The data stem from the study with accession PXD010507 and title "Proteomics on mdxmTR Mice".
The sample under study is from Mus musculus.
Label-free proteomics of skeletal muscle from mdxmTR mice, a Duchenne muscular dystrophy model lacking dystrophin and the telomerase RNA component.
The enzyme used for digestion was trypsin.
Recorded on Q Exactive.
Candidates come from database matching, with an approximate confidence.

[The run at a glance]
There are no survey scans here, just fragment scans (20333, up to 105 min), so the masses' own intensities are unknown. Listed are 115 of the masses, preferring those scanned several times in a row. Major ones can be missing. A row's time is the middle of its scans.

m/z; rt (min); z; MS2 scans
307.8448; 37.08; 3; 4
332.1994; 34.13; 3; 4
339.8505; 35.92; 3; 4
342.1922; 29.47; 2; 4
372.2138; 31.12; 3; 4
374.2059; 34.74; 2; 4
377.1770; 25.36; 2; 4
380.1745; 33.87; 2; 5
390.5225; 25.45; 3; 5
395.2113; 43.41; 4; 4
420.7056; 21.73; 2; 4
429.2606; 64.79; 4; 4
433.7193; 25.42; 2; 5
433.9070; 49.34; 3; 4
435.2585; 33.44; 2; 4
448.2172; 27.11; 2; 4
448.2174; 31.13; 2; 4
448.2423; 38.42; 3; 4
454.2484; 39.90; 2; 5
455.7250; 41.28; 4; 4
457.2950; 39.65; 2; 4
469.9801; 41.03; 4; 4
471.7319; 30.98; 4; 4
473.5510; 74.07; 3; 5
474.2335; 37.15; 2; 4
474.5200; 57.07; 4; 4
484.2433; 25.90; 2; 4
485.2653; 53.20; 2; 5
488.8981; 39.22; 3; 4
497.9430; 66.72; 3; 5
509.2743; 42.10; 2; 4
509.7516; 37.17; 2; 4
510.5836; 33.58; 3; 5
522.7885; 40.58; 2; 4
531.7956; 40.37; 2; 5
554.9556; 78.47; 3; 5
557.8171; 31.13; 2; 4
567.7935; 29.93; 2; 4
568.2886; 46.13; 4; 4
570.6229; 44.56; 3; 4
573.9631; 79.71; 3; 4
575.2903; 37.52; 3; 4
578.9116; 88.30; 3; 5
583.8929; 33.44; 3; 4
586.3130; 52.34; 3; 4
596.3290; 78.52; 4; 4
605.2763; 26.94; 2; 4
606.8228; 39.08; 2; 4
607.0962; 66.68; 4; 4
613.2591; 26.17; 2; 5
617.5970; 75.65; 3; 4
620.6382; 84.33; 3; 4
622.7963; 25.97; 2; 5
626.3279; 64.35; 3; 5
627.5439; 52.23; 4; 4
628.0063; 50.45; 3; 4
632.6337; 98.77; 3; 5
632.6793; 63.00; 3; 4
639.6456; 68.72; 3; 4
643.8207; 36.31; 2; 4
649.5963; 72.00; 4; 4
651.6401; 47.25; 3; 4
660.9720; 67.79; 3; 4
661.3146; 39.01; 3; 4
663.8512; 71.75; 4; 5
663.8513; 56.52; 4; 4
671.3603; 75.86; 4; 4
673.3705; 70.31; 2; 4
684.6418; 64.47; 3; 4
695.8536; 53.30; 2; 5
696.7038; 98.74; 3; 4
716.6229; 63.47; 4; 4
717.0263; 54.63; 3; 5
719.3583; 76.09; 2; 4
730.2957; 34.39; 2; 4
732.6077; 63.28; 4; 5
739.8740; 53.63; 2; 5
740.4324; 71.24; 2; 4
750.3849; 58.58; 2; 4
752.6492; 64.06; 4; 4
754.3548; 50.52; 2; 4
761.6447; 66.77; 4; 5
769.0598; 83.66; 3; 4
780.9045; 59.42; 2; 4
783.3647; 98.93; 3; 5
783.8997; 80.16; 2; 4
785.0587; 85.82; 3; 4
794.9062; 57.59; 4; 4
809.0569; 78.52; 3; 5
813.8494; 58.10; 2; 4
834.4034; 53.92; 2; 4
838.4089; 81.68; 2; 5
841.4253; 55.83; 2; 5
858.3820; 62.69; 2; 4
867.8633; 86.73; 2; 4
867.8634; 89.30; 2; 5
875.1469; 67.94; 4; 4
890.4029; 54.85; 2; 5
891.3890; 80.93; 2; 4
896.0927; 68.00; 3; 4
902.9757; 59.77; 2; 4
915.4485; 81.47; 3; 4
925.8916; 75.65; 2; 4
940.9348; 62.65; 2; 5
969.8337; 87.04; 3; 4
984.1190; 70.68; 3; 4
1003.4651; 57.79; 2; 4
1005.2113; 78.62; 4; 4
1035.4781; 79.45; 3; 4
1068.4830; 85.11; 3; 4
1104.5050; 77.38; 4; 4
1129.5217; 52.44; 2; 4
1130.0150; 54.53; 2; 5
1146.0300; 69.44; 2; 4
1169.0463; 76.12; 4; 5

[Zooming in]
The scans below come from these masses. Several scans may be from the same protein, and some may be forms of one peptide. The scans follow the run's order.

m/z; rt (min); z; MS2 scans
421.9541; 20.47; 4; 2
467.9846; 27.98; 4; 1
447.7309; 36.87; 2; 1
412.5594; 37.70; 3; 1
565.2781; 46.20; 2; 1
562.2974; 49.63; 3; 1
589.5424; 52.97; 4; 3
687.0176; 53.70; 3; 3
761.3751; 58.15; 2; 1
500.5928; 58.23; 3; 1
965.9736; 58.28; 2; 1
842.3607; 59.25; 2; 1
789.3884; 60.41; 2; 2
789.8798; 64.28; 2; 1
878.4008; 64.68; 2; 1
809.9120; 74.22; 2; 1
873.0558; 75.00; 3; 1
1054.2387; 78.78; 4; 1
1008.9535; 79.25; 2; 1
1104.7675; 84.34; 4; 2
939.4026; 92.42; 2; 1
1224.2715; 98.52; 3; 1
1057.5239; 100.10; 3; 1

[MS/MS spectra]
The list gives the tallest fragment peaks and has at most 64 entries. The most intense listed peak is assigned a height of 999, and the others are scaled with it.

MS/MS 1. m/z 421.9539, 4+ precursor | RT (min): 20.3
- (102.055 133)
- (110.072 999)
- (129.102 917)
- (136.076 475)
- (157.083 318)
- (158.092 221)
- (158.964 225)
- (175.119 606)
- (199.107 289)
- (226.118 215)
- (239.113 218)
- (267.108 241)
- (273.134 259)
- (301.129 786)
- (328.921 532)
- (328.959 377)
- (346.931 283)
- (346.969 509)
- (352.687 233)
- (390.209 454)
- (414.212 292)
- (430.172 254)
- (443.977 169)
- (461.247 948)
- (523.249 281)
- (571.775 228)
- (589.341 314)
Peak assignments:
y1 +R	175.119
y3 +SQ	390.209
y4 +A	461.247
y5 +K	589.341
y6(2+) +D	352.687
y9(2+) +PED	523.249
y10(2+) +P	571.775
b3 +LYH	414.212
y1-NH3	158.092
internal HE-CO	239.113
internal HE	267.108
internal YH-CO	273.134
internal YH	301.129
internal YHE	430.172
Imm-E	102.055
Imm-H	110.072
Imm-Y	136.076
Match: LYHEPPEDDKASQR
Match confidence: 0.99
From: Calsequestrin-1 (Casq1, O09165)

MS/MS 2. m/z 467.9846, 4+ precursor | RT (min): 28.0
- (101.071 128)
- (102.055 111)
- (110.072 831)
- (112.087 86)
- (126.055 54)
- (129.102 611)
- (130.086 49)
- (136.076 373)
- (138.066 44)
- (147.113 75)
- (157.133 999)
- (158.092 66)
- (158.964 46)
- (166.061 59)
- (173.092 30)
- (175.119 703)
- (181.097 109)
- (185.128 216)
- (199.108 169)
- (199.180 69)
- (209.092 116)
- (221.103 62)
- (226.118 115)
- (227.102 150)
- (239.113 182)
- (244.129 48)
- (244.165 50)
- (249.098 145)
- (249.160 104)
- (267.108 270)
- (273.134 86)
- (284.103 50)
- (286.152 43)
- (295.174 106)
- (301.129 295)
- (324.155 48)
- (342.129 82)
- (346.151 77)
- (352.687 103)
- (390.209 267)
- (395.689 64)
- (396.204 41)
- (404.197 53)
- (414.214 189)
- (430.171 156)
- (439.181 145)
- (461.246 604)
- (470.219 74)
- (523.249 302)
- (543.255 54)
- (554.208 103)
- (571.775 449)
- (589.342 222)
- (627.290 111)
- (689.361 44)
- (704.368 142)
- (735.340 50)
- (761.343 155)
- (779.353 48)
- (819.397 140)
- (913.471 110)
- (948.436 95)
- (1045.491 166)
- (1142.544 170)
Against scan 1, this peptide measures about 184.12 Da heavier. The peaks in common include scan 1's y1, y3, y4, y5, y6(2+), y9(2+) and y10(2+).
Peak assignments:
y1 +R	175.119
y3 +SQ	390.209
y4 +A	461.246
y5 +K	589.342
y5(2+)	295.174
y6 +D	704.368
y6(2+)	352.687
y7 +D	819.397
y8 +E	948.436
y9 +P	1045.491
y9(2+)	523.249
y10 +P	1142.544
y10(2+)	571.775
y12(3+) +HE	470.219
b2 +AL	185.128
y1-NH3	158.092
y2-NH3	286.152
y11-H2O(2+)	627.290
a2	157.133
internal EP-CO	199.108
internal EP-H2O	209.092
internal EP	227.102
internal HE-CO	239.113
internal DK	244.129
internal HE-H2O	249.098
internal HE	267.108
internal YH-CO	273.134
internal YH	301.129
internal EPP	324.155
internal PED	342.129
internal LYH	414.214
internal YHE	430.171
internal PPED	439.181
internal LYHE	543.255
internal PPEDD	554.208
Imm-Q	101.071
Imm-E	102.055
Imm-H	110.072
Imm-R-NH3	112.087
Imm-Y	136.076
Match: ALLYHEPPEDDKASQR
Match confidence: 0.99
From: Calsequestrin-1 (Casq1, O09165)

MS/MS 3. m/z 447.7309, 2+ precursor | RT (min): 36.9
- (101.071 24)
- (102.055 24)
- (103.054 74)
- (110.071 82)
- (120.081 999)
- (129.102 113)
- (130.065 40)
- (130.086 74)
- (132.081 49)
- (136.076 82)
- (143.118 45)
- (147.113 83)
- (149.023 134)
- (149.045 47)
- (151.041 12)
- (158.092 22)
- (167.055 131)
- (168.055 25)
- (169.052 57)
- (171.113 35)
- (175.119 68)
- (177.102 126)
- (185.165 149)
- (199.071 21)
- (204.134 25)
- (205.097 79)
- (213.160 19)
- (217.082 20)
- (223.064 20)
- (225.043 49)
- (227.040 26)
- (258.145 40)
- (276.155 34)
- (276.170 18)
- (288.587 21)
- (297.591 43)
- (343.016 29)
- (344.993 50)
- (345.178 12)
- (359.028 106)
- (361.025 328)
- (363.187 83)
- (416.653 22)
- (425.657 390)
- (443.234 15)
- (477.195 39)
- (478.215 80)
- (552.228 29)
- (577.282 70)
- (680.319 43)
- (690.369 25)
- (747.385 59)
Peak assignments:
y1 +K	147.113
y2 +E	276.155
y3 +S	363.187
y4 +D	478.215
y5 +V	577.282
y6 +L	690.369
y7 +G	747.385
b2 +FG	205.097
y1-H2O	129.102
y1-NH3	130.086
y2-H2O	258.145
y3-H2O	345.178
a2	177.102
internal GL-CO	143.118
internal GL	171.113
internal LV-CO	185.165
internal SE-H2O	199.071
internal LV	213.160
internal SE	217.082
Imm-E	102.055
Imm-F	120.081
Match: FGLVDSEK
Match confidence: 0.99
From: Calsequestrin-1 (Casq1, O09165)

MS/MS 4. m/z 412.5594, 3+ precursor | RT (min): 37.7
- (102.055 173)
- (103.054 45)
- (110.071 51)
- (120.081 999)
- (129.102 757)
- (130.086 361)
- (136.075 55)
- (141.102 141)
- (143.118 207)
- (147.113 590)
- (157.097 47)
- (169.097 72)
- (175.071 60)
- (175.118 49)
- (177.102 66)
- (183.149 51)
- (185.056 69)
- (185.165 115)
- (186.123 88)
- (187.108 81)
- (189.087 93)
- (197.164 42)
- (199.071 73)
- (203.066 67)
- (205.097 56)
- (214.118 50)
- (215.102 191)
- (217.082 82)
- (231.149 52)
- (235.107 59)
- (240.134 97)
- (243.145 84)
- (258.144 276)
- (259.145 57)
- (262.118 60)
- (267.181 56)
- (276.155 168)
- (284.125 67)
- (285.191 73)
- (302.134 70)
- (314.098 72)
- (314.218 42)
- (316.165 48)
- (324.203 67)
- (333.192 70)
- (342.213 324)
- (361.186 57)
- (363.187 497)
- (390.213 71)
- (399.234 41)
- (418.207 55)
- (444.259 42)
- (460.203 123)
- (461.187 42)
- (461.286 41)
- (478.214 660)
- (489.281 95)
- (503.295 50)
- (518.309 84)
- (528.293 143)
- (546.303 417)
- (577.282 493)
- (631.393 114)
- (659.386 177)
Compared with scan 3, the neutral mass is about 341.21 Da heavier. Shared peaks include scan 3's y1, y2, y3, y4 and y5. Shifted by that mass: scan 3's b2 to 546.303 (b6 here).
Peak assignments:
y1 +K	147.113
y2 +E	276.155
y3 +S	363.187
y4 +D	478.214
y5 +V	577.282
b2 +KG	186.123
b3 +V	285.191
b4 +G	342.213
b5 +F	489.281
b6 +G	546.303
b7 +L	659.386
y1-H2O	129.102
y1-NH3	130.086
y2-H2O	258.144
y4-H2O	460.203
y4-NH3	461.187
b2-NH3	169.097
b3-H2O	267.181
b4-H2O	324.203
b6-H2O	528.293
a4	314.218
a5	461.286
a6	518.309
a7	631.393
internal GV	157.097
internal DS-CO	175.071
internal GF-CO	177.102
internal DS-H2O	185.056
internal VD-CO	187.108
internal SE-CO	189.087
internal SE-H2O	199.071
internal DS	203.066
internal GF	205.097
internal GVG	214.118
internal VD	215.102
internal SE	217.082
internal GFG	262.118
internal VDS-H2O	284.125
internal VDS	302.134
internal GVGF	361.186
Imm-E	102.055
Imm-F	120.081
Match: KGVGFGLVDSEK
Match confidence: 0.99
From: Calsequestrin-1 (Casq1, O09165)

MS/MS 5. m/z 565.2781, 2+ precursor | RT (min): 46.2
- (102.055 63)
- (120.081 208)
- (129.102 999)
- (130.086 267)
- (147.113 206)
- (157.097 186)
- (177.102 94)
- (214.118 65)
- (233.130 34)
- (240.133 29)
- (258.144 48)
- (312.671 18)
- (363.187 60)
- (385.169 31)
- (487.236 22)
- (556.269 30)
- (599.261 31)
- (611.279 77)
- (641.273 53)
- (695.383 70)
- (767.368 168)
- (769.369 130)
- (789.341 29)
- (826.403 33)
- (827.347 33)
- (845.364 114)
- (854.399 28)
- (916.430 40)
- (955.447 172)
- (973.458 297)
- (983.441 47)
Peak assignments:
y1 +K	147.113
y3 +SE	363.187
y5 +VD[Cation:Na]	599.261
y7 +GL	769.369
y8 +F	916.430
y9 +G	973.458
y9(2+)	487.236
b2 +GV	157.097
b3 +G	214.118
b8	767.368
b9 +S	854.399
b10 +E	983.441
y1-NH3	130.086
y2-H2O	258.144
y9-H2O	955.447
a2	129.102
a9	826.403
precursor-H2O(2+)	556.269
Imm-E	102.055
Imm-F	120.081
Match: GVGFGLVDSEK plus a sodium ion in place of a proton (+21.982 Da), site not determined
Match confidence: 0.90
From: Calsequestrin-1 (Casq1, O09165)

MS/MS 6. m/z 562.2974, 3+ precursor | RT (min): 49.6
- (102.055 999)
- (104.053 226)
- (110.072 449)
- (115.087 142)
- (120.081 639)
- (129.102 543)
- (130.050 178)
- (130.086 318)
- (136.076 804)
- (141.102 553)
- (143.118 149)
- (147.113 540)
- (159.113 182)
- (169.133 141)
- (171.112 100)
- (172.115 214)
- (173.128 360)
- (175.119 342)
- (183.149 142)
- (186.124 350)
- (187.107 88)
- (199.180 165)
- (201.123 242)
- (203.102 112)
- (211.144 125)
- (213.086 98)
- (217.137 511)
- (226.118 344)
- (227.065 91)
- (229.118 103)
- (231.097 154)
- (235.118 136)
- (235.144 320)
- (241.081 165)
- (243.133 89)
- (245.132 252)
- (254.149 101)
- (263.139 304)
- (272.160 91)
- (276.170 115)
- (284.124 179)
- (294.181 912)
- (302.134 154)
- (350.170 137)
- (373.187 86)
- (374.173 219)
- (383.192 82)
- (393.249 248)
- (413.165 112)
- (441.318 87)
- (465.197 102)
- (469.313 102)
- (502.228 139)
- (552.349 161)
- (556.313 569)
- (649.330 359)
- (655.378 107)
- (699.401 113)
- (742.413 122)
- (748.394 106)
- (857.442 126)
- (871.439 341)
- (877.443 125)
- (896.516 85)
Peak assignments:
y1 +K	147.113
y2 +F	294.181
y3 +V	393.249
y4 +Y	556.313
y5 +V	655.378
y6 +S	742.413
y7 +D	857.442
b1 +[Carbamidomethyl]-K	186.124
b4 +LGL	469.313
b6 +TE	699.401
y1-H2O	129.102
y1-NH3	130.086
y2-H2O	276.170
b2-H2O(2+)	141.102
b5-H2O	552.349
a4	441.318
internal GLT-H2O	254.149
internal GLT	272.160
internal DSV-H2O	284.124
internal DSV	302.134
internal SVY	350.170
internal DSVY	465.197
Imm-E	102.055
Imm-F	120.081
Imm-Y	136.076
Match: [Carbamidomethyl]-KLGLTEEDSVYVFK
Match confidence: 0.85
Could also be: anything else (0.15)
From: Calsequestrin-1 (Casq1, O09165)

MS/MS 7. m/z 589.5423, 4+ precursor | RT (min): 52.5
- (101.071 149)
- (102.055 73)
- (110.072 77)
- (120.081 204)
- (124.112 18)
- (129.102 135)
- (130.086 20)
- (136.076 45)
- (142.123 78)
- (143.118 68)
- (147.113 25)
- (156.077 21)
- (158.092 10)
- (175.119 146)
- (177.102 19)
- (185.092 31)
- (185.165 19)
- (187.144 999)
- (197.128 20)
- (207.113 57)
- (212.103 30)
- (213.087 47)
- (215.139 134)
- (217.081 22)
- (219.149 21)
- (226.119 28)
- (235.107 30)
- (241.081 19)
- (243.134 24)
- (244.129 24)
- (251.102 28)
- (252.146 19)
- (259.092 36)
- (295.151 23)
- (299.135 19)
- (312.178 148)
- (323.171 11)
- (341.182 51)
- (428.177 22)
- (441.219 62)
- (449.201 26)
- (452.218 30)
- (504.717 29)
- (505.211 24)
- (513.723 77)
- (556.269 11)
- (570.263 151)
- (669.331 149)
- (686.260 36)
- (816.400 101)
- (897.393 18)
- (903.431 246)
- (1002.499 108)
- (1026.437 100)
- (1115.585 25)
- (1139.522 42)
Peak assignments:
y1 +R	175.119
y2 +H	312.178
y3 +E	441.219
y4 +E	570.263
y5 +V	669.331
y6 +F	816.400
y7 +S	903.431
y7(2+)	452.218
y8 +V	1002.499
y9 +I	1115.585
b2 +TI	215.139
b10(2+)	556.269
y1-NH3	158.092
y2-NH3	295.151
b2-H2O	197.128
a2	187.144
internal PD-CO	185.092
internal SF-CO	207.113
internal PN	212.103
internal PD	213.087
internal SE	217.081
internal SF	235.107
internal EE-H2O	241.081
internal EI	243.134
internal DK	244.129
internal EE	259.092
internal PNS	299.135
internal PDK	341.182
internal PNSE	428.177
internal PNSEEE	686.260
Imm-E	102.055
Imm-H	110.072
Imm-F	120.081
Match: TIPDKPNSEEEIVSFVEEHR
Match confidence: 0.99
From: Calsequestrin-1 (Casq1, O09165)

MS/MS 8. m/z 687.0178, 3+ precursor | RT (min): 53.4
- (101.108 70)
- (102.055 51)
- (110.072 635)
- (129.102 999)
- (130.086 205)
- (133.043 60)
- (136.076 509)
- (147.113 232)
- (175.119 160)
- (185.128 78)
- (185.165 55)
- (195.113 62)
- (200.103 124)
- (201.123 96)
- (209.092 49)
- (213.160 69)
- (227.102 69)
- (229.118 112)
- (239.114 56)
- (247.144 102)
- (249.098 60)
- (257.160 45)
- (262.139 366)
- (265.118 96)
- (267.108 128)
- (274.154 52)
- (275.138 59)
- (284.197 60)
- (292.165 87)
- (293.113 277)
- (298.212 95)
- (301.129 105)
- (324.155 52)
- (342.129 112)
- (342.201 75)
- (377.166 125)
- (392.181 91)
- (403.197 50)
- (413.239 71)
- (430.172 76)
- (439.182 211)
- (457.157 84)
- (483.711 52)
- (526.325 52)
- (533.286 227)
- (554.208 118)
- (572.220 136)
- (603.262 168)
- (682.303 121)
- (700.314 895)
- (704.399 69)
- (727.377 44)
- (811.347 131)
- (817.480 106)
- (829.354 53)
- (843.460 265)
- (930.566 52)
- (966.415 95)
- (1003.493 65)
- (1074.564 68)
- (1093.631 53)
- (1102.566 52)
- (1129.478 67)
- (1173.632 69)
Peak assignments:
y1 +K	147.113
y2 +D	262.139
y3 +D	377.166
y5 +PE	603.262
y6 +P	700.314
y7 +E	829.354
y8 +H	966.415
y8(2+)	483.711
y9 +Y	1129.478
b2 +KY	292.165
b6	704.399
b7 +L	817.480
b8 +L	930.566
b9 +Y	1093.631
y1-H2O	129.102
y1-NH3	130.086
y6-H2O	682.303
y7-H2O	811.347
b2-H2O	274.154
b2-NH3	275.138
b3-H2O	403.197
a1	101.108
internal LA	185.128
internal VL-CO	185.165
internal PP	195.113
internal EV-CO	201.123
internal EP-H2O	209.092
internal VL	213.160
internal EP	227.102
internal EV	229.118
internal HE-CO	239.114
internal HE-H2O	249.098
internal YE-CO	265.118
internal HE	267.108
internal VLA	284.197
internal YE	293.113
internal LAL	298.212
internal YH	301.129
internal EPP	324.155
internal PED	342.129
internal EVL	342.201
internal YEV	392.181
internal EVLA	413.239
internal YHE	430.172
internal PPED	439.182
internal PEDD	457.157
internal PPEDD	554.208
Imm-E	102.055
Imm-H	110.072
Imm-Y	136.076
Match: KYEVLALLYHEPPEDDK
Match confidence: 0.99
From: Calsequestrin-1 (Casq1, O09165)

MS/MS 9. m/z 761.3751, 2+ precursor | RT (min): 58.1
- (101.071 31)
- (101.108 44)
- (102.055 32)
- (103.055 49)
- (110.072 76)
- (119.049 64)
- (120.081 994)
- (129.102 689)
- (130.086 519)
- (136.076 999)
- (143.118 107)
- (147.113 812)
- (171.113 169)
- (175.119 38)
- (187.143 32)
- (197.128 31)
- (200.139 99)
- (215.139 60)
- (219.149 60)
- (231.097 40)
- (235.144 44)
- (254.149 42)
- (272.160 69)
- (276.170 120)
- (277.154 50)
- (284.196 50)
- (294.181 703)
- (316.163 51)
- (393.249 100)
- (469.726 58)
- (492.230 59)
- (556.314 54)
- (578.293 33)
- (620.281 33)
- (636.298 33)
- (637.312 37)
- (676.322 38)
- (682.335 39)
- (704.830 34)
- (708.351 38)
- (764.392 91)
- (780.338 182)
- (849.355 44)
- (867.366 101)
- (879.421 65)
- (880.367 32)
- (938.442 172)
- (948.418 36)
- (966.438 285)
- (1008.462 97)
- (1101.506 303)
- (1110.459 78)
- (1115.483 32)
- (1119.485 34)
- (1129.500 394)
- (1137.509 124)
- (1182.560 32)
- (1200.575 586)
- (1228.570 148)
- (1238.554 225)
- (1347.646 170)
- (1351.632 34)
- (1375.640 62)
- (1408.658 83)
Relative to scan 6, the neutral mass is about 163.13 Da lighter. Shared peaks include that scan's y1, y2, y3 and y4.
Peak assignments:
y1 +K	147.113
y2 +F	294.181
y3 +V	393.249
y4 +Y	556.314
y7 +D[Cation:Na]SV	879.421
y8 +E	1008.462
y9 +E	1137.509
y10 +T	1238.554
y11 +L	1351.632
y11(2+)	676.322
y12 +G	1408.658
y12(2+)	704.830
b2 +LG	171.113
b3 +L	284.196
b7	780.338
b8 +S	867.366
b9 +V	966.438
b10 +Y	1129.500
b11 +V	1228.570
b12 +F	1375.640
y1-H2O	129.102
y1-NH3	130.086
y2-H2O	276.170
y2-NH3	277.154
b8-H2O	849.355
a2	143.118
a9	938.442
a10	1101.506
a11	1200.575
a12	1347.646
internal LT-CO	187.143
internal LT-H2O	197.128
internal LT	215.139
internal TE	231.097
internal GLT-H2O	254.149
internal GLT	272.160
Imm-K	101.108
Imm-E	102.055
Imm-F	120.081
Imm-Y	136.076
Match: LGLTEEDSVYVFK and a sodium ion in place of a proton (+21.982 Da), position not fixed by the fragments
Match confidence: 0.90
From: Calsequestrin-1 (Casq1, O09165)

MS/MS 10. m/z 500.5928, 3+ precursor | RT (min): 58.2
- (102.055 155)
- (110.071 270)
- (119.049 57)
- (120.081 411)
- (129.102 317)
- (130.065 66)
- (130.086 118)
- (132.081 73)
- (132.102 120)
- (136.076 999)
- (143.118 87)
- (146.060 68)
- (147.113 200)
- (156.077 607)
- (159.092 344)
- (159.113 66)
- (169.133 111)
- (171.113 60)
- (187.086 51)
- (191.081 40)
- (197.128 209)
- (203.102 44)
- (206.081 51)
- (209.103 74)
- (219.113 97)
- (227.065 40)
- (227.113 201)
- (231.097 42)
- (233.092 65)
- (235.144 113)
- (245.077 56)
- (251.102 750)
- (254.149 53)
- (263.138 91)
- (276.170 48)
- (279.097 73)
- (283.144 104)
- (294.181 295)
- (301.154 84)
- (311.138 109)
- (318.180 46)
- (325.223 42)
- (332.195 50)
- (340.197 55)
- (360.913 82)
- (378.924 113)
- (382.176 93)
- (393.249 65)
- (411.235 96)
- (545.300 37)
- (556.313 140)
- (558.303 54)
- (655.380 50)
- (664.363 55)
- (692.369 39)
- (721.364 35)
Against scan 9, the neutral mass is about 21.98 Da lighter. Shared peaks include scan 9's b2, y1, y2, y3 and y4.
Peak assignments:
y1 +K	147.113
y2 +F	294.181
y3 +V	393.249
y3(2+)	197.128
y4 +Y	556.313
y5 +V	655.380
b2 +LG	171.113
y1-H2O	129.102
y1-NH3	130.086
y2-H2O	276.170
a2	143.118
Imm-E	102.055
Imm-F	120.081
Imm-Y	136.076
Match: LGLTEEDSVYVFK
Match confidence: 0.99
From: Calsequestrin-1 (Casq1, O09165)

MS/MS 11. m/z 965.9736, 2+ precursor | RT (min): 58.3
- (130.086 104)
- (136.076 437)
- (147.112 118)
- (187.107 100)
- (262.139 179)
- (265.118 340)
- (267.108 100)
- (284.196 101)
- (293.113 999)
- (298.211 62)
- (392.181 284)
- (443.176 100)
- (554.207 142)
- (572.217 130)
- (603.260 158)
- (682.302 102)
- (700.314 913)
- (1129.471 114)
Relative to scan 8, this peptide measures about 128.10 Da lighter. Shared peaks include that scan's y1, y2, y5, y6 and y9.
Peak assignments:
y1 +K	147.112
y2 +D	262.139
y5 +PED	603.260
y6 +P	700.314
y9 +YHE	1129.471
b2 +YE	293.113
b3 +V	392.181
y1-NH3	130.086
y6-H2O	682.302
a2	265.118
internal HE	267.108
internal VLA	284.196
internal LAL	298.211
internal PPEDD	554.207
Imm-Y	136.076
Match: YEVLALLYHEPPEDDK
Match confidence: 0.90
From: Calsequestrin-1 (Casq1, O09165)

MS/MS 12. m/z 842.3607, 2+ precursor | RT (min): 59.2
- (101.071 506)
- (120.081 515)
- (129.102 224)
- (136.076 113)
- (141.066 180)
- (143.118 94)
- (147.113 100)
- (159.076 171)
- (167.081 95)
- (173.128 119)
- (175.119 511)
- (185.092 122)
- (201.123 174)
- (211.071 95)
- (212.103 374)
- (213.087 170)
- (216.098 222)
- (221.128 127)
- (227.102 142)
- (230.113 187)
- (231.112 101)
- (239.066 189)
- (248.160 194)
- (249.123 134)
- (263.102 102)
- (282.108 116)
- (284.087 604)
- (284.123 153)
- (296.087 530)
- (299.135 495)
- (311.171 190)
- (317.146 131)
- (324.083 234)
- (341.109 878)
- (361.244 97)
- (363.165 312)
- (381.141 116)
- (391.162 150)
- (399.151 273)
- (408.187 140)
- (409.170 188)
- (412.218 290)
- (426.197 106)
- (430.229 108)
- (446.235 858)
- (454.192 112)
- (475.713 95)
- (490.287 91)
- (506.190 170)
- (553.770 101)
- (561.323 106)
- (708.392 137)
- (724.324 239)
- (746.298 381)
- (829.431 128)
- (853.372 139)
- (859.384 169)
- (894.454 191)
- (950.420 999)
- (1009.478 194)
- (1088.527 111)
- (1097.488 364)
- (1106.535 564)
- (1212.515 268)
Peak assignments:
y1 +R	175.119
y4 +GVD	446.235
y6 +YD	724.324
y7 +E	853.372
y8 +P	950.420
y8(2+)	475.713
y9 +F	1097.488
y10 +D	1212.515
b3-H2O	284.087
b4-H2O	341.109
b5-H2O	454.192
a2	159.076
Imm-F	120.081
Imm-Y	136.076
Match: GEDGLDFPEYDGVDR
Match confidence: 0.95
From: Calsequestrin-1 (Casq1, O09165)

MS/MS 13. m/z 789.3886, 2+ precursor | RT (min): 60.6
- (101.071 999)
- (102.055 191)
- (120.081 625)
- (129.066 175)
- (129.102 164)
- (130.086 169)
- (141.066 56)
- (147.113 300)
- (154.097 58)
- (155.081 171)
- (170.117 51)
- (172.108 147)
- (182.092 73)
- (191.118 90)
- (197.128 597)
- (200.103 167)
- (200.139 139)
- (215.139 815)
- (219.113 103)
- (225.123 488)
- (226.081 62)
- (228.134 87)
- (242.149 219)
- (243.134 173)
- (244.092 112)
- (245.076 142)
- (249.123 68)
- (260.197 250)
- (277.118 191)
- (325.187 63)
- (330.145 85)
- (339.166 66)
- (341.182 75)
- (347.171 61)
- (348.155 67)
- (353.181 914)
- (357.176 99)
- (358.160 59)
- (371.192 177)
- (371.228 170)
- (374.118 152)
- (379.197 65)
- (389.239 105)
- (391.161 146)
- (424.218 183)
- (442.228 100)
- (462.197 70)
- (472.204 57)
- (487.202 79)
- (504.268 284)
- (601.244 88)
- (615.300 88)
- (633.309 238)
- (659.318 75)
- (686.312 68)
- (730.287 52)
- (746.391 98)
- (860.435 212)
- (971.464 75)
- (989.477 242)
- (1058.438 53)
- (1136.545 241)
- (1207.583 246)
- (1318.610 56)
Peak assignments:
y1 +K	147.113
y2 +I	260.197
y3 +E	389.239
y4 +D	504.268
y5 +E	633.309
y6 +I	746.391
y7 +N	860.435
y8 +E	989.477
y9 +F	1136.545
y10 +A	1207.583
b2 +EL	243.134
b3 +Q	371.192
b4 +A	442.228
y1-H2O	129.102
y1-NH3	130.086
y3-H2O	371.228
y5-H2O	615.300
y8-H2O	971.464
y11-NH3	1318.610
y11-H2O(2+)	659.318
b2-H2O	225.123
b3-H2O	353.181
b4-H2O	424.218
a1	102.055
a2	215.139
internal QA-CO	172.108
internal AF-CO	191.118
internal QA	200.103
internal NI-CO	200.139
internal AF	219.113
internal EN-H2O	226.081
internal NI	228.134
internal LQ	242.149
internal EN	244.092
internal ED	245.076
internal FE-CO	249.123
internal FE	277.118
internal AFE-H2O	330.145
internal ENI-H2O	339.166
internal QAF	347.171
internal AFE	348.155
internal ENI	357.176
internal IED	358.160
internal EDE	374.118
internal FEN	391.161
internal AFEN	462.197
internal NIED	472.204
internal IEDE	487.202
Imm-Q	101.071
Imm-F	120.081
Match: ELQAFENIEDEIK
Match confidence: 0.99
From: Calsequestrin-1 (Casq1, O09165)

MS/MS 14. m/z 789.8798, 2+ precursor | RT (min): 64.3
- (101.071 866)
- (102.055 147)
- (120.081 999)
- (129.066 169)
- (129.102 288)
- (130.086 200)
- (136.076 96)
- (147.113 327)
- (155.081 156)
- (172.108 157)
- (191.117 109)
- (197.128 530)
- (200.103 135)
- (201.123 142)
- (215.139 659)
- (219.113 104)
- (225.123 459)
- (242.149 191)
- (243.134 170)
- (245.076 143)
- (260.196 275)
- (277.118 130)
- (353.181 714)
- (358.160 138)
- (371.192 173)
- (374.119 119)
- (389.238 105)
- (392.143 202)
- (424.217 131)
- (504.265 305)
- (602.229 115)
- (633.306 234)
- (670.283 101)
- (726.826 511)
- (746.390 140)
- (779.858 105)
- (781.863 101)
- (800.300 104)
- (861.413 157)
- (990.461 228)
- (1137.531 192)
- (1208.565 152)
Relative to scan 13, the neutral mass is about 0.98 Da heavier. Recurring here: that scan's b2, b3, y1, y2, y3, y4, y5 and y6. Moved by the same mass: scan 13's y7 to 861.413, y8 to 990.461, y9 to 1137.531, y10 to 1208.565.
Peak assignments:
y1 +K	147.113
y2 +I	260.196
y3 +E	389.238
y4 +D	504.265
y5 +E	633.306
y6 +I	746.390
y7 +N[Deamidated]	861.413
y8 +E	990.461
y9 +F	1137.531
y10 +A	1208.565
b2 +EL	243.134
b3 +Q	371.192
y1-H2O	129.102
y1-NH3	130.086
b2-H2O	225.123
b3-H2O	353.181
b4-H2O	424.217
a1	102.055
a2	215.139
internal QA-CO	172.108
internal AF-CO	191.117
internal QA	200.103
internal AF	219.113
internal LQ	242.149
internal EN[Deamidated]	245.076
internal FE	277.118
internal EN[Deamidated]I	358.160
internal EDE	374.119
internal FEN[Deamidated]	392.143
Imm-Q	101.071
Imm-F	120.081
Match: ELQAFEN[Deamidated]IEDEIK
Match confidence: 0.99
From: Calsequestrin-1 (Casq1, O09165)

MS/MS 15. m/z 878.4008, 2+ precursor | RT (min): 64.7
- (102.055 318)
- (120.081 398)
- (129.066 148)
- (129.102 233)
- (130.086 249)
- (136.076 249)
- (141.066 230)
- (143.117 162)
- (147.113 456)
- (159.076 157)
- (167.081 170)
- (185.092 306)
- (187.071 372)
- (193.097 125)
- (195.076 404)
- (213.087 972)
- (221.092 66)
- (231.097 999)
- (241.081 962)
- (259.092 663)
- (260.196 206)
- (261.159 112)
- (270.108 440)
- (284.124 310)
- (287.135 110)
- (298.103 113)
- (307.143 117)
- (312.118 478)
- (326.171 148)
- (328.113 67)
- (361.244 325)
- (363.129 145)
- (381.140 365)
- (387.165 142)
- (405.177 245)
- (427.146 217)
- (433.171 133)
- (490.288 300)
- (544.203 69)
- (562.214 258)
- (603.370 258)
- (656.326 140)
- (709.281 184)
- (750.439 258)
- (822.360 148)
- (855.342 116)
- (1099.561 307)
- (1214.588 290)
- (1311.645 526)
Peak assignments:
y1 +K	147.113
y2 +L	260.196
y3 +T	361.244
y4 +E	490.288
y5 +L	603.370
y6 +F	750.439
y9 +GYE	1099.561
y10 +D	1214.588
y11 +P	1311.645
y11(2+)	656.326
b2 +EE	259.092
y1-H2O	129.102
y1-NH3	130.086
b2-H2O	241.081
b3-H2O	312.118
b4-H2O	427.146
a1	102.055
a2	231.097
internal AD-CO	159.076
internal DP-CO	185.092
internal AD	187.071
internal GY-CO	193.097
internal DP	213.087
internal GY	221.092
internal FL	261.159
internal PDG	270.108
internal ADP	284.124
internal DPD	328.113
internal PDGY	433.171
internal PDGYE	562.214
internal PDGYEF	709.281
Imm-F	120.081
Imm-Y	136.076
Match: EEADPDGYEFLETLK
Match confidence: 0.99
From: Calsequestrin-1 (Casq1, O09165)

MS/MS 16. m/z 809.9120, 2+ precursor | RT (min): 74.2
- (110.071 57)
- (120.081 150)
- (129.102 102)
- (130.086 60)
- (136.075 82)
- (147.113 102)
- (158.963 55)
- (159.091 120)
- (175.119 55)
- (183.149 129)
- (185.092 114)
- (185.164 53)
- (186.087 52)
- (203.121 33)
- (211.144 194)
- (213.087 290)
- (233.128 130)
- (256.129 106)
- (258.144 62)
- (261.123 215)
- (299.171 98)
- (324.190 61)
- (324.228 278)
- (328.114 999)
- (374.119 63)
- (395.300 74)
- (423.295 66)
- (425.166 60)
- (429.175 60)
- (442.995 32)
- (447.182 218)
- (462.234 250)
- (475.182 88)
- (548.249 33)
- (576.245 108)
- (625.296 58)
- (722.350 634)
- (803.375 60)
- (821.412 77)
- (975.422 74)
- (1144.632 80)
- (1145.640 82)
Peak assignments:
y1 +K	147.113
y3 +WE	462.234
y4 +Y	625.296
y5 +P	722.350
y6 +V	821.412
y9 +PLL	1144.632
b2 +PD	213.087
b3 +D	328.114
b4 +F	475.182
y1-H2O	129.102
y1-NH3	130.086
y2-H2O	258.144
a2	185.092
internal PL-CO	183.149
internal PL	211.144
internal PY-CO	233.128
internal PY	261.123
internal PLL	324.228
internal PLLV	423.295
internal PYWE	576.245
Imm-F	120.081
Imm-Y	136.075
Imm-W	159.091
y9 iso1	1145.640
Match: PDDFPLLVPYWEK
Match confidence: 0.99
From: Calsequestrin-1 (Casq1, O09165)

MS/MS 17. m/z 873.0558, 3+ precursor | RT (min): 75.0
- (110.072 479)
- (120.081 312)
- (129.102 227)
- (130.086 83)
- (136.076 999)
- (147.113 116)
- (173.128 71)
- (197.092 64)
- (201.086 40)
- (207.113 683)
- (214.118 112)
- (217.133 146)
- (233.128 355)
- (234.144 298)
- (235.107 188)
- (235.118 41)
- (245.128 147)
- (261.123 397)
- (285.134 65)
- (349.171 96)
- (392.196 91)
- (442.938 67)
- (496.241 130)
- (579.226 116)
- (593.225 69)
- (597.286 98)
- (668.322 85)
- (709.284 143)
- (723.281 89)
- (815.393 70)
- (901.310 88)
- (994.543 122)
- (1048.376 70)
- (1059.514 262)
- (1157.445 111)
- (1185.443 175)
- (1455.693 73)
Peak assignments:
y1 +K	147.113
y2 +S	234.144
y3 +D	349.171
y4 +F	496.241
y5 +T	597.286
y6 +A	668.322
y7 +F	815.393
y9 +PF	1059.514
b2 +AY	235.107
b8	901.310
b9 +F	1048.376
b10 +H	1185.443
b10(2+)	593.225
b12(2+) +PY	723.281
y1-H2O	129.102
y1-NH3	130.086
a2	207.113
a10	1157.445
internal AE	201.086
internal PF-CO	217.133
internal PY-CO	233.128
internal HP	235.118
internal PF	245.128
internal PY	261.123
internal FH	285.134
internal PFF	392.196
Imm-H	110.072
Imm-F	120.081
Imm-Y	136.076
Match: AYEDAAEEFHPYIPFFATFDSK and a sodium ion in place of a proton (+21.982 Da), position not fixed by the fragments
Match confidence: 0.90
From: Calsequestrin-1 (Casq1, O09165)

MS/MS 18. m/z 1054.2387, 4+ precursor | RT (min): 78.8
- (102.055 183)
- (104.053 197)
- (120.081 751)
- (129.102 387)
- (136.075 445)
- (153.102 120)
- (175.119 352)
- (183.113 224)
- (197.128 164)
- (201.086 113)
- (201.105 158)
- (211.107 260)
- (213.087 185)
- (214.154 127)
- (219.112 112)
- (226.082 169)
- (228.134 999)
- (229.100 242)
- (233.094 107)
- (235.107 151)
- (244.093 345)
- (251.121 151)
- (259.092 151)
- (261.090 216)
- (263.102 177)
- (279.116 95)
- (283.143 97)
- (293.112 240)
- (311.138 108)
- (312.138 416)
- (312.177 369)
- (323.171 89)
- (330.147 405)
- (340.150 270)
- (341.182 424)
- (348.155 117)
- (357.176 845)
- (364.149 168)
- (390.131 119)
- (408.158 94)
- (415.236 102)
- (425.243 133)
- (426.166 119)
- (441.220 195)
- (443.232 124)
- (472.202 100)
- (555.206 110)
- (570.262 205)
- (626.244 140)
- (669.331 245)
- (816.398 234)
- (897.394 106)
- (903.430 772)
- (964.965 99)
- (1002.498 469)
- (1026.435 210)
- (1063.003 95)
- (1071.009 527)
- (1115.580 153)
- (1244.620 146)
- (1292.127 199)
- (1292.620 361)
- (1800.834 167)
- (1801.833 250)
Against scan 7, the neutral mass is about 1858.79 Da heavier. The peaks in common include scan 7's y2, y3, y4, y5, y6, y7, y8 and y9.
Peak assignments:
y1 +R	175.119
y2 +H	312.177
y3 +E	441.220
y4 +E	570.262
y5 +V	669.331
y6 +F	816.398
y7 +S	903.430
y8 +V	1002.498
y9 +I	1115.580
y10 +E	1244.620
y15	1800.834
y16(2+) +K	964.965
y18(2+) +PD	1071.009
y22(2+)	1292.127
b2 +LN	228.134
b3 +E	357.176
b2-NH3	211.107
b3-NH3	340.150
internal EA	201.086
internal PM-CO	201.105
internal PD	213.087
internal AF	219.112
internal NE-H2O	226.082
internal PM	229.100
internal MT	233.094
internal SF	235.107
internal NE	244.093
internal FM-CO	251.121
internal EE	259.092
internal ME	261.090
internal DF	263.102
internal FM	279.116
internal FY-CO	283.143
internal YE	293.112
internal FY	311.138
internal PMT-H2O	312.138
internal PMT	330.147
internal PDK	341.182
internal EAF	348.155
internal YEA	364.149
internal MEE	390.131
internal FME	408.158
internal DFY	426.166
internal PMTI	443.232
internal NEID	472.202
internal DFYE	555.206
Imm-E	102.055
Imm-M	104.053
Imm-F	120.081
Imm-Y	136.075
y22(2+) iso1	1292.620
y15 iso1	1801.833
Match: LNEIDFYEAFMEEPMTIPDKPNSEEEIVSFVEEHR
Match confidence: 0.90
From: Calsequestrin-1 (Casq1, O09165)

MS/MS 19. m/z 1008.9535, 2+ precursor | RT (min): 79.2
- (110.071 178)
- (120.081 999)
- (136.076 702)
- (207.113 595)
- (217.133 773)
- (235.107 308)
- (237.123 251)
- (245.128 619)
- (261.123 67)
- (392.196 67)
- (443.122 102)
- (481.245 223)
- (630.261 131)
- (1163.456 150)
Peak assignments:
y2 +FA	237.123
y4 +PF	481.245
b2 +AY	235.107
b10	1163.456
a2	207.113
internal PF-CO	217.133
internal PF	245.128
internal PY	261.123
internal PFF	392.196
Imm-H	110.071
Imm-F	120.081
Imm-Y	136.076
Match: AYEDAAEEFHPYIPFFA
Match confidence: 0.90
From: Calsequestrin-1 (Casq1, O09165)

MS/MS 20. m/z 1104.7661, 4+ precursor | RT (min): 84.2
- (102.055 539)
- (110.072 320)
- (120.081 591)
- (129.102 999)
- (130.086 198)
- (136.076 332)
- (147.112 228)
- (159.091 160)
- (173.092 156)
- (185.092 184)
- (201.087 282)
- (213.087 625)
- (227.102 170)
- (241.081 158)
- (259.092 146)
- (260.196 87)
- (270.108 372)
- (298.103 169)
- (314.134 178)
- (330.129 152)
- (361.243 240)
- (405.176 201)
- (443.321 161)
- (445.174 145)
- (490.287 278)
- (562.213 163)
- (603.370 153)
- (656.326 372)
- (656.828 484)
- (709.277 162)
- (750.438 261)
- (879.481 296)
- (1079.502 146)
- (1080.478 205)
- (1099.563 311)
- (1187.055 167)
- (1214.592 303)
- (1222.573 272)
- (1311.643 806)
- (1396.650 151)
Compared with scan 15, the neutral mass is about 2660.25 Da heavier. The peaks in common include that scan's y3, y4, y5, y6, y9, y10, y11 and y11(2+).
Peak assignments:
y1 +K	147.112
y2 +L	260.196
y3 +T	361.243
y4 +E	490.287
y5 +L	603.370
y6 +F	750.438
y7 +E	879.481
y9 +GY	1099.563
y10 +D	1214.592
y11 +P	1311.643
y11(2+)	656.326
b9	1079.502
b18(2+)	1080.478
y1-H2O	129.102
y1-NH3	130.086
internal AE-CO	173.092
internal DP-CO	185.092
internal AE	201.087
internal DP	213.087
internal PE	227.102
internal EE-H2O	241.081
internal EE	259.092
internal PDG	270.108
internal PES	314.134
internal AEE	330.129
internal PESM	445.174
internal PDGYE	562.213
internal PDGYEF	709.277
Imm-E	102.055
Imm-H	110.072
Imm-F	120.081
Imm-Y	136.076
Imm-W	159.091
y11(2+) iso1	656.828
Match: LKPESMYETWEDDLDGIHIVAFAEEADPDGYEFLETLK
Match confidence: 0.90
From: Calsequestrin-1 (Casq1, O09165)

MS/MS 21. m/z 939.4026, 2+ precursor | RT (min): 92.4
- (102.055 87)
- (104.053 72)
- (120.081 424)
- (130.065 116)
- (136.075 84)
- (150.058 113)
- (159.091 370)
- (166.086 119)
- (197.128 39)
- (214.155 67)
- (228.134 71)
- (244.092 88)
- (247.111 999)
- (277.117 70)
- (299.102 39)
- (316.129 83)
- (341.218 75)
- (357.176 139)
Peak assignments:
y1 +M	150.058
y2 +P	247.111
b2 +LN	228.134
b3 +E	357.176
internal NE	244.092
Imm-E	102.055
Imm-M	104.053
Imm-F	120.081
Imm-Y	136.075
Match: LNEIDFYEAFMEEPM
Match confidence: 0.75
Could also be: anything else (0.25)
From: Calsequestrin-1 (Casq1, O09165), if the peptide is right

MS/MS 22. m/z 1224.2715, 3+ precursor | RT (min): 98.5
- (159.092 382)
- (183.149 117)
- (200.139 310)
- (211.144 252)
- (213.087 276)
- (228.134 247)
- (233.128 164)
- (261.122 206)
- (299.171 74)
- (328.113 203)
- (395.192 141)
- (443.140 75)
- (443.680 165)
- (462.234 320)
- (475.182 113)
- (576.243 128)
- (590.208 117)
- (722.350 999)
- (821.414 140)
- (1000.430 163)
Peak assignments:
y3 +WEK	462.234
y5 +PY	722.350
y6 +V	821.414
b2 +[Carbamidomethyl]-AV	228.134
b3 +A	299.171
b9	1000.430
a2	200.139
internal PL-CO	183.149
internal PL	211.144
internal PD	213.087
internal PY-CO	233.128
internal PY	261.122
internal DPD	328.113
internal DPDD	443.140
internal PDDF	475.182
internal PYWE	576.243
Imm-W	159.092
Match: [Carbamidomethyl]-AVAQDNTENPDLSIIWIDPDDFPLLVPYWEK
Match confidence: 0.35
Could also be: anything else (0.65)
From: Calsequestrin-1 (Casq1, O09165), if the peptide is right

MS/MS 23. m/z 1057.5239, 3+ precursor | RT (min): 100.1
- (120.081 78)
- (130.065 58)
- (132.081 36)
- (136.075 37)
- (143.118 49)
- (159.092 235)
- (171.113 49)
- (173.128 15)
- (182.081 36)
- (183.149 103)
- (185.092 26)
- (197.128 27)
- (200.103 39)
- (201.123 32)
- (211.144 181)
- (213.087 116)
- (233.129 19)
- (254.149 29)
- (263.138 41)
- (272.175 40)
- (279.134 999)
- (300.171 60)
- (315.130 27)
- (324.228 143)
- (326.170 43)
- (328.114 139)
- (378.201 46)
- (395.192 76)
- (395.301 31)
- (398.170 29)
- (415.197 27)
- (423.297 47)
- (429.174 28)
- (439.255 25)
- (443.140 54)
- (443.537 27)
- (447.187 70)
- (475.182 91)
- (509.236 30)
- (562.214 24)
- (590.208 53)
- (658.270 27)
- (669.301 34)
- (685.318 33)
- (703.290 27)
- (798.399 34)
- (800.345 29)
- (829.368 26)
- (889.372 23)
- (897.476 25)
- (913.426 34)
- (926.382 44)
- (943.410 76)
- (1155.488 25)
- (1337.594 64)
Peak assignments:
y1 +Y	182.081
y2 +P	279.134
y3 +V	378.201
b2 +AV	171.113
b8	829.368
b9 +N	943.410
b11 +PD	1155.488
b9-NH3	926.382
b13-H2O	1337.594
a2	143.118
internal LS-CO	173.128
internal PL-CO	183.149
internal PD-CO	185.092
internal VP	197.128
internal AQ	200.103
internal LS	201.123
internal PL	211.144
internal PD	213.087
internal IW-CO	272.175
internal IW	300.171
internal AQD	315.130
internal PLL	324.228
internal PDL	326.170
internal DPD	328.114
internal WID	415.197
internal PLLV	423.297
internal AQDN	429.174
internal DPDD	443.140
internal PDDF	475.182
internal PDDFPL	685.318
Imm-F	120.081
Imm-Y	136.075
Imm-W	159.092
Match: AVAQDNTENPDLSIIWIDPDDFPLLVPY
Match confidence: 0.90
From: Calsequestrin-1 (Casq1, O09165)

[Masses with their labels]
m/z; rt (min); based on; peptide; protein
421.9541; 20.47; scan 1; LYHEPPEDDKASQR; Casq1
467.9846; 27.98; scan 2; ALLYHEPPEDDKASQR; Casq1
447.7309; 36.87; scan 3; FGLVDSEK; Casq1
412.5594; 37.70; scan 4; KGVGFGLVDSEK; Casq1
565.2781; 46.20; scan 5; GVGFGLVDSEK, carrying a sodium ion in place of a proton (+21.982 Da) at an undetermined site; Casq1
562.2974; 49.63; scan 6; [Carbamidomethyl]-KLGLTEEDSVYVFK; Casq1
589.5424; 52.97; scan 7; TIPDKPNSEEEIVSFVEEHR; Casq1
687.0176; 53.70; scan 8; KYEVLALLYHEPPEDDK; Casq1
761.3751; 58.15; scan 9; LGLTEEDSVYVFK with a sodium ion in place of a proton (+21.982 Da); the site is not settled; Casq1
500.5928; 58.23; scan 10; LGLTEEDSVYVFK; Casq1
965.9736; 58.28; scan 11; YEVLALLYHEPPEDDK; Casq1
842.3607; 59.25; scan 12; GEDGLDFPEYDGVDR; Casq1
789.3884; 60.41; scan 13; ELQAFENIEDEIK; Casq1
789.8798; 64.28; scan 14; ELQAFEN[Deamidated]IEDEIK; Casq1
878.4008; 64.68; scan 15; EEADPDGYEFLETLK; Casq1
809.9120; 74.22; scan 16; PDDFPLLVPYWEK; Casq1
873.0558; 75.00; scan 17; AYEDAAEEFHPYIPFFATFDSK with a sodium ion in place of a proton (+21.982 Da); the site is not settled; Casq1
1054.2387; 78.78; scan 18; LNEIDFYEAFMEEPMTIPDKPNSEEEIVSFVEEHR; Casq1
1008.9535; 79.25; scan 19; AYEDAAEEFHPYIPFFA; Casq1
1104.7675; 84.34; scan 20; LKPESMYETWEDDLDGIHIVAFAEEADPDGYEFLETLK; Casq1
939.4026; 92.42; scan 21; LNEIDFYEAFMEEPM (uncertain); Casq1, if the peptide is right
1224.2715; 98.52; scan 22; [Carbamidomethyl]-AVAQDNTENPDLSIIWIDPDDFPLLVPYWEK (only a guess); Casq1, if the peptide is right
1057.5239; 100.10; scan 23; AVAQDNTENPDLSIIWIDPDDFPLLVPY; Casq1

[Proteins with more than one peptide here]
- Scans 1, 2, 3, 4, 5, 6, 7, 8, 9, 10, 11, 12, 13, 14, 15, 16, 17, 18, 19, 20 and 23: 19 peptides of Calsequestrin-1 (Casq1, O09165). These scans cover residues 34-48, 63-83, 102-113, 120-133, 169-181, 196-217, 226-260 and 267-335 of its 405 residues. Scans 21 and 22 may belong here too.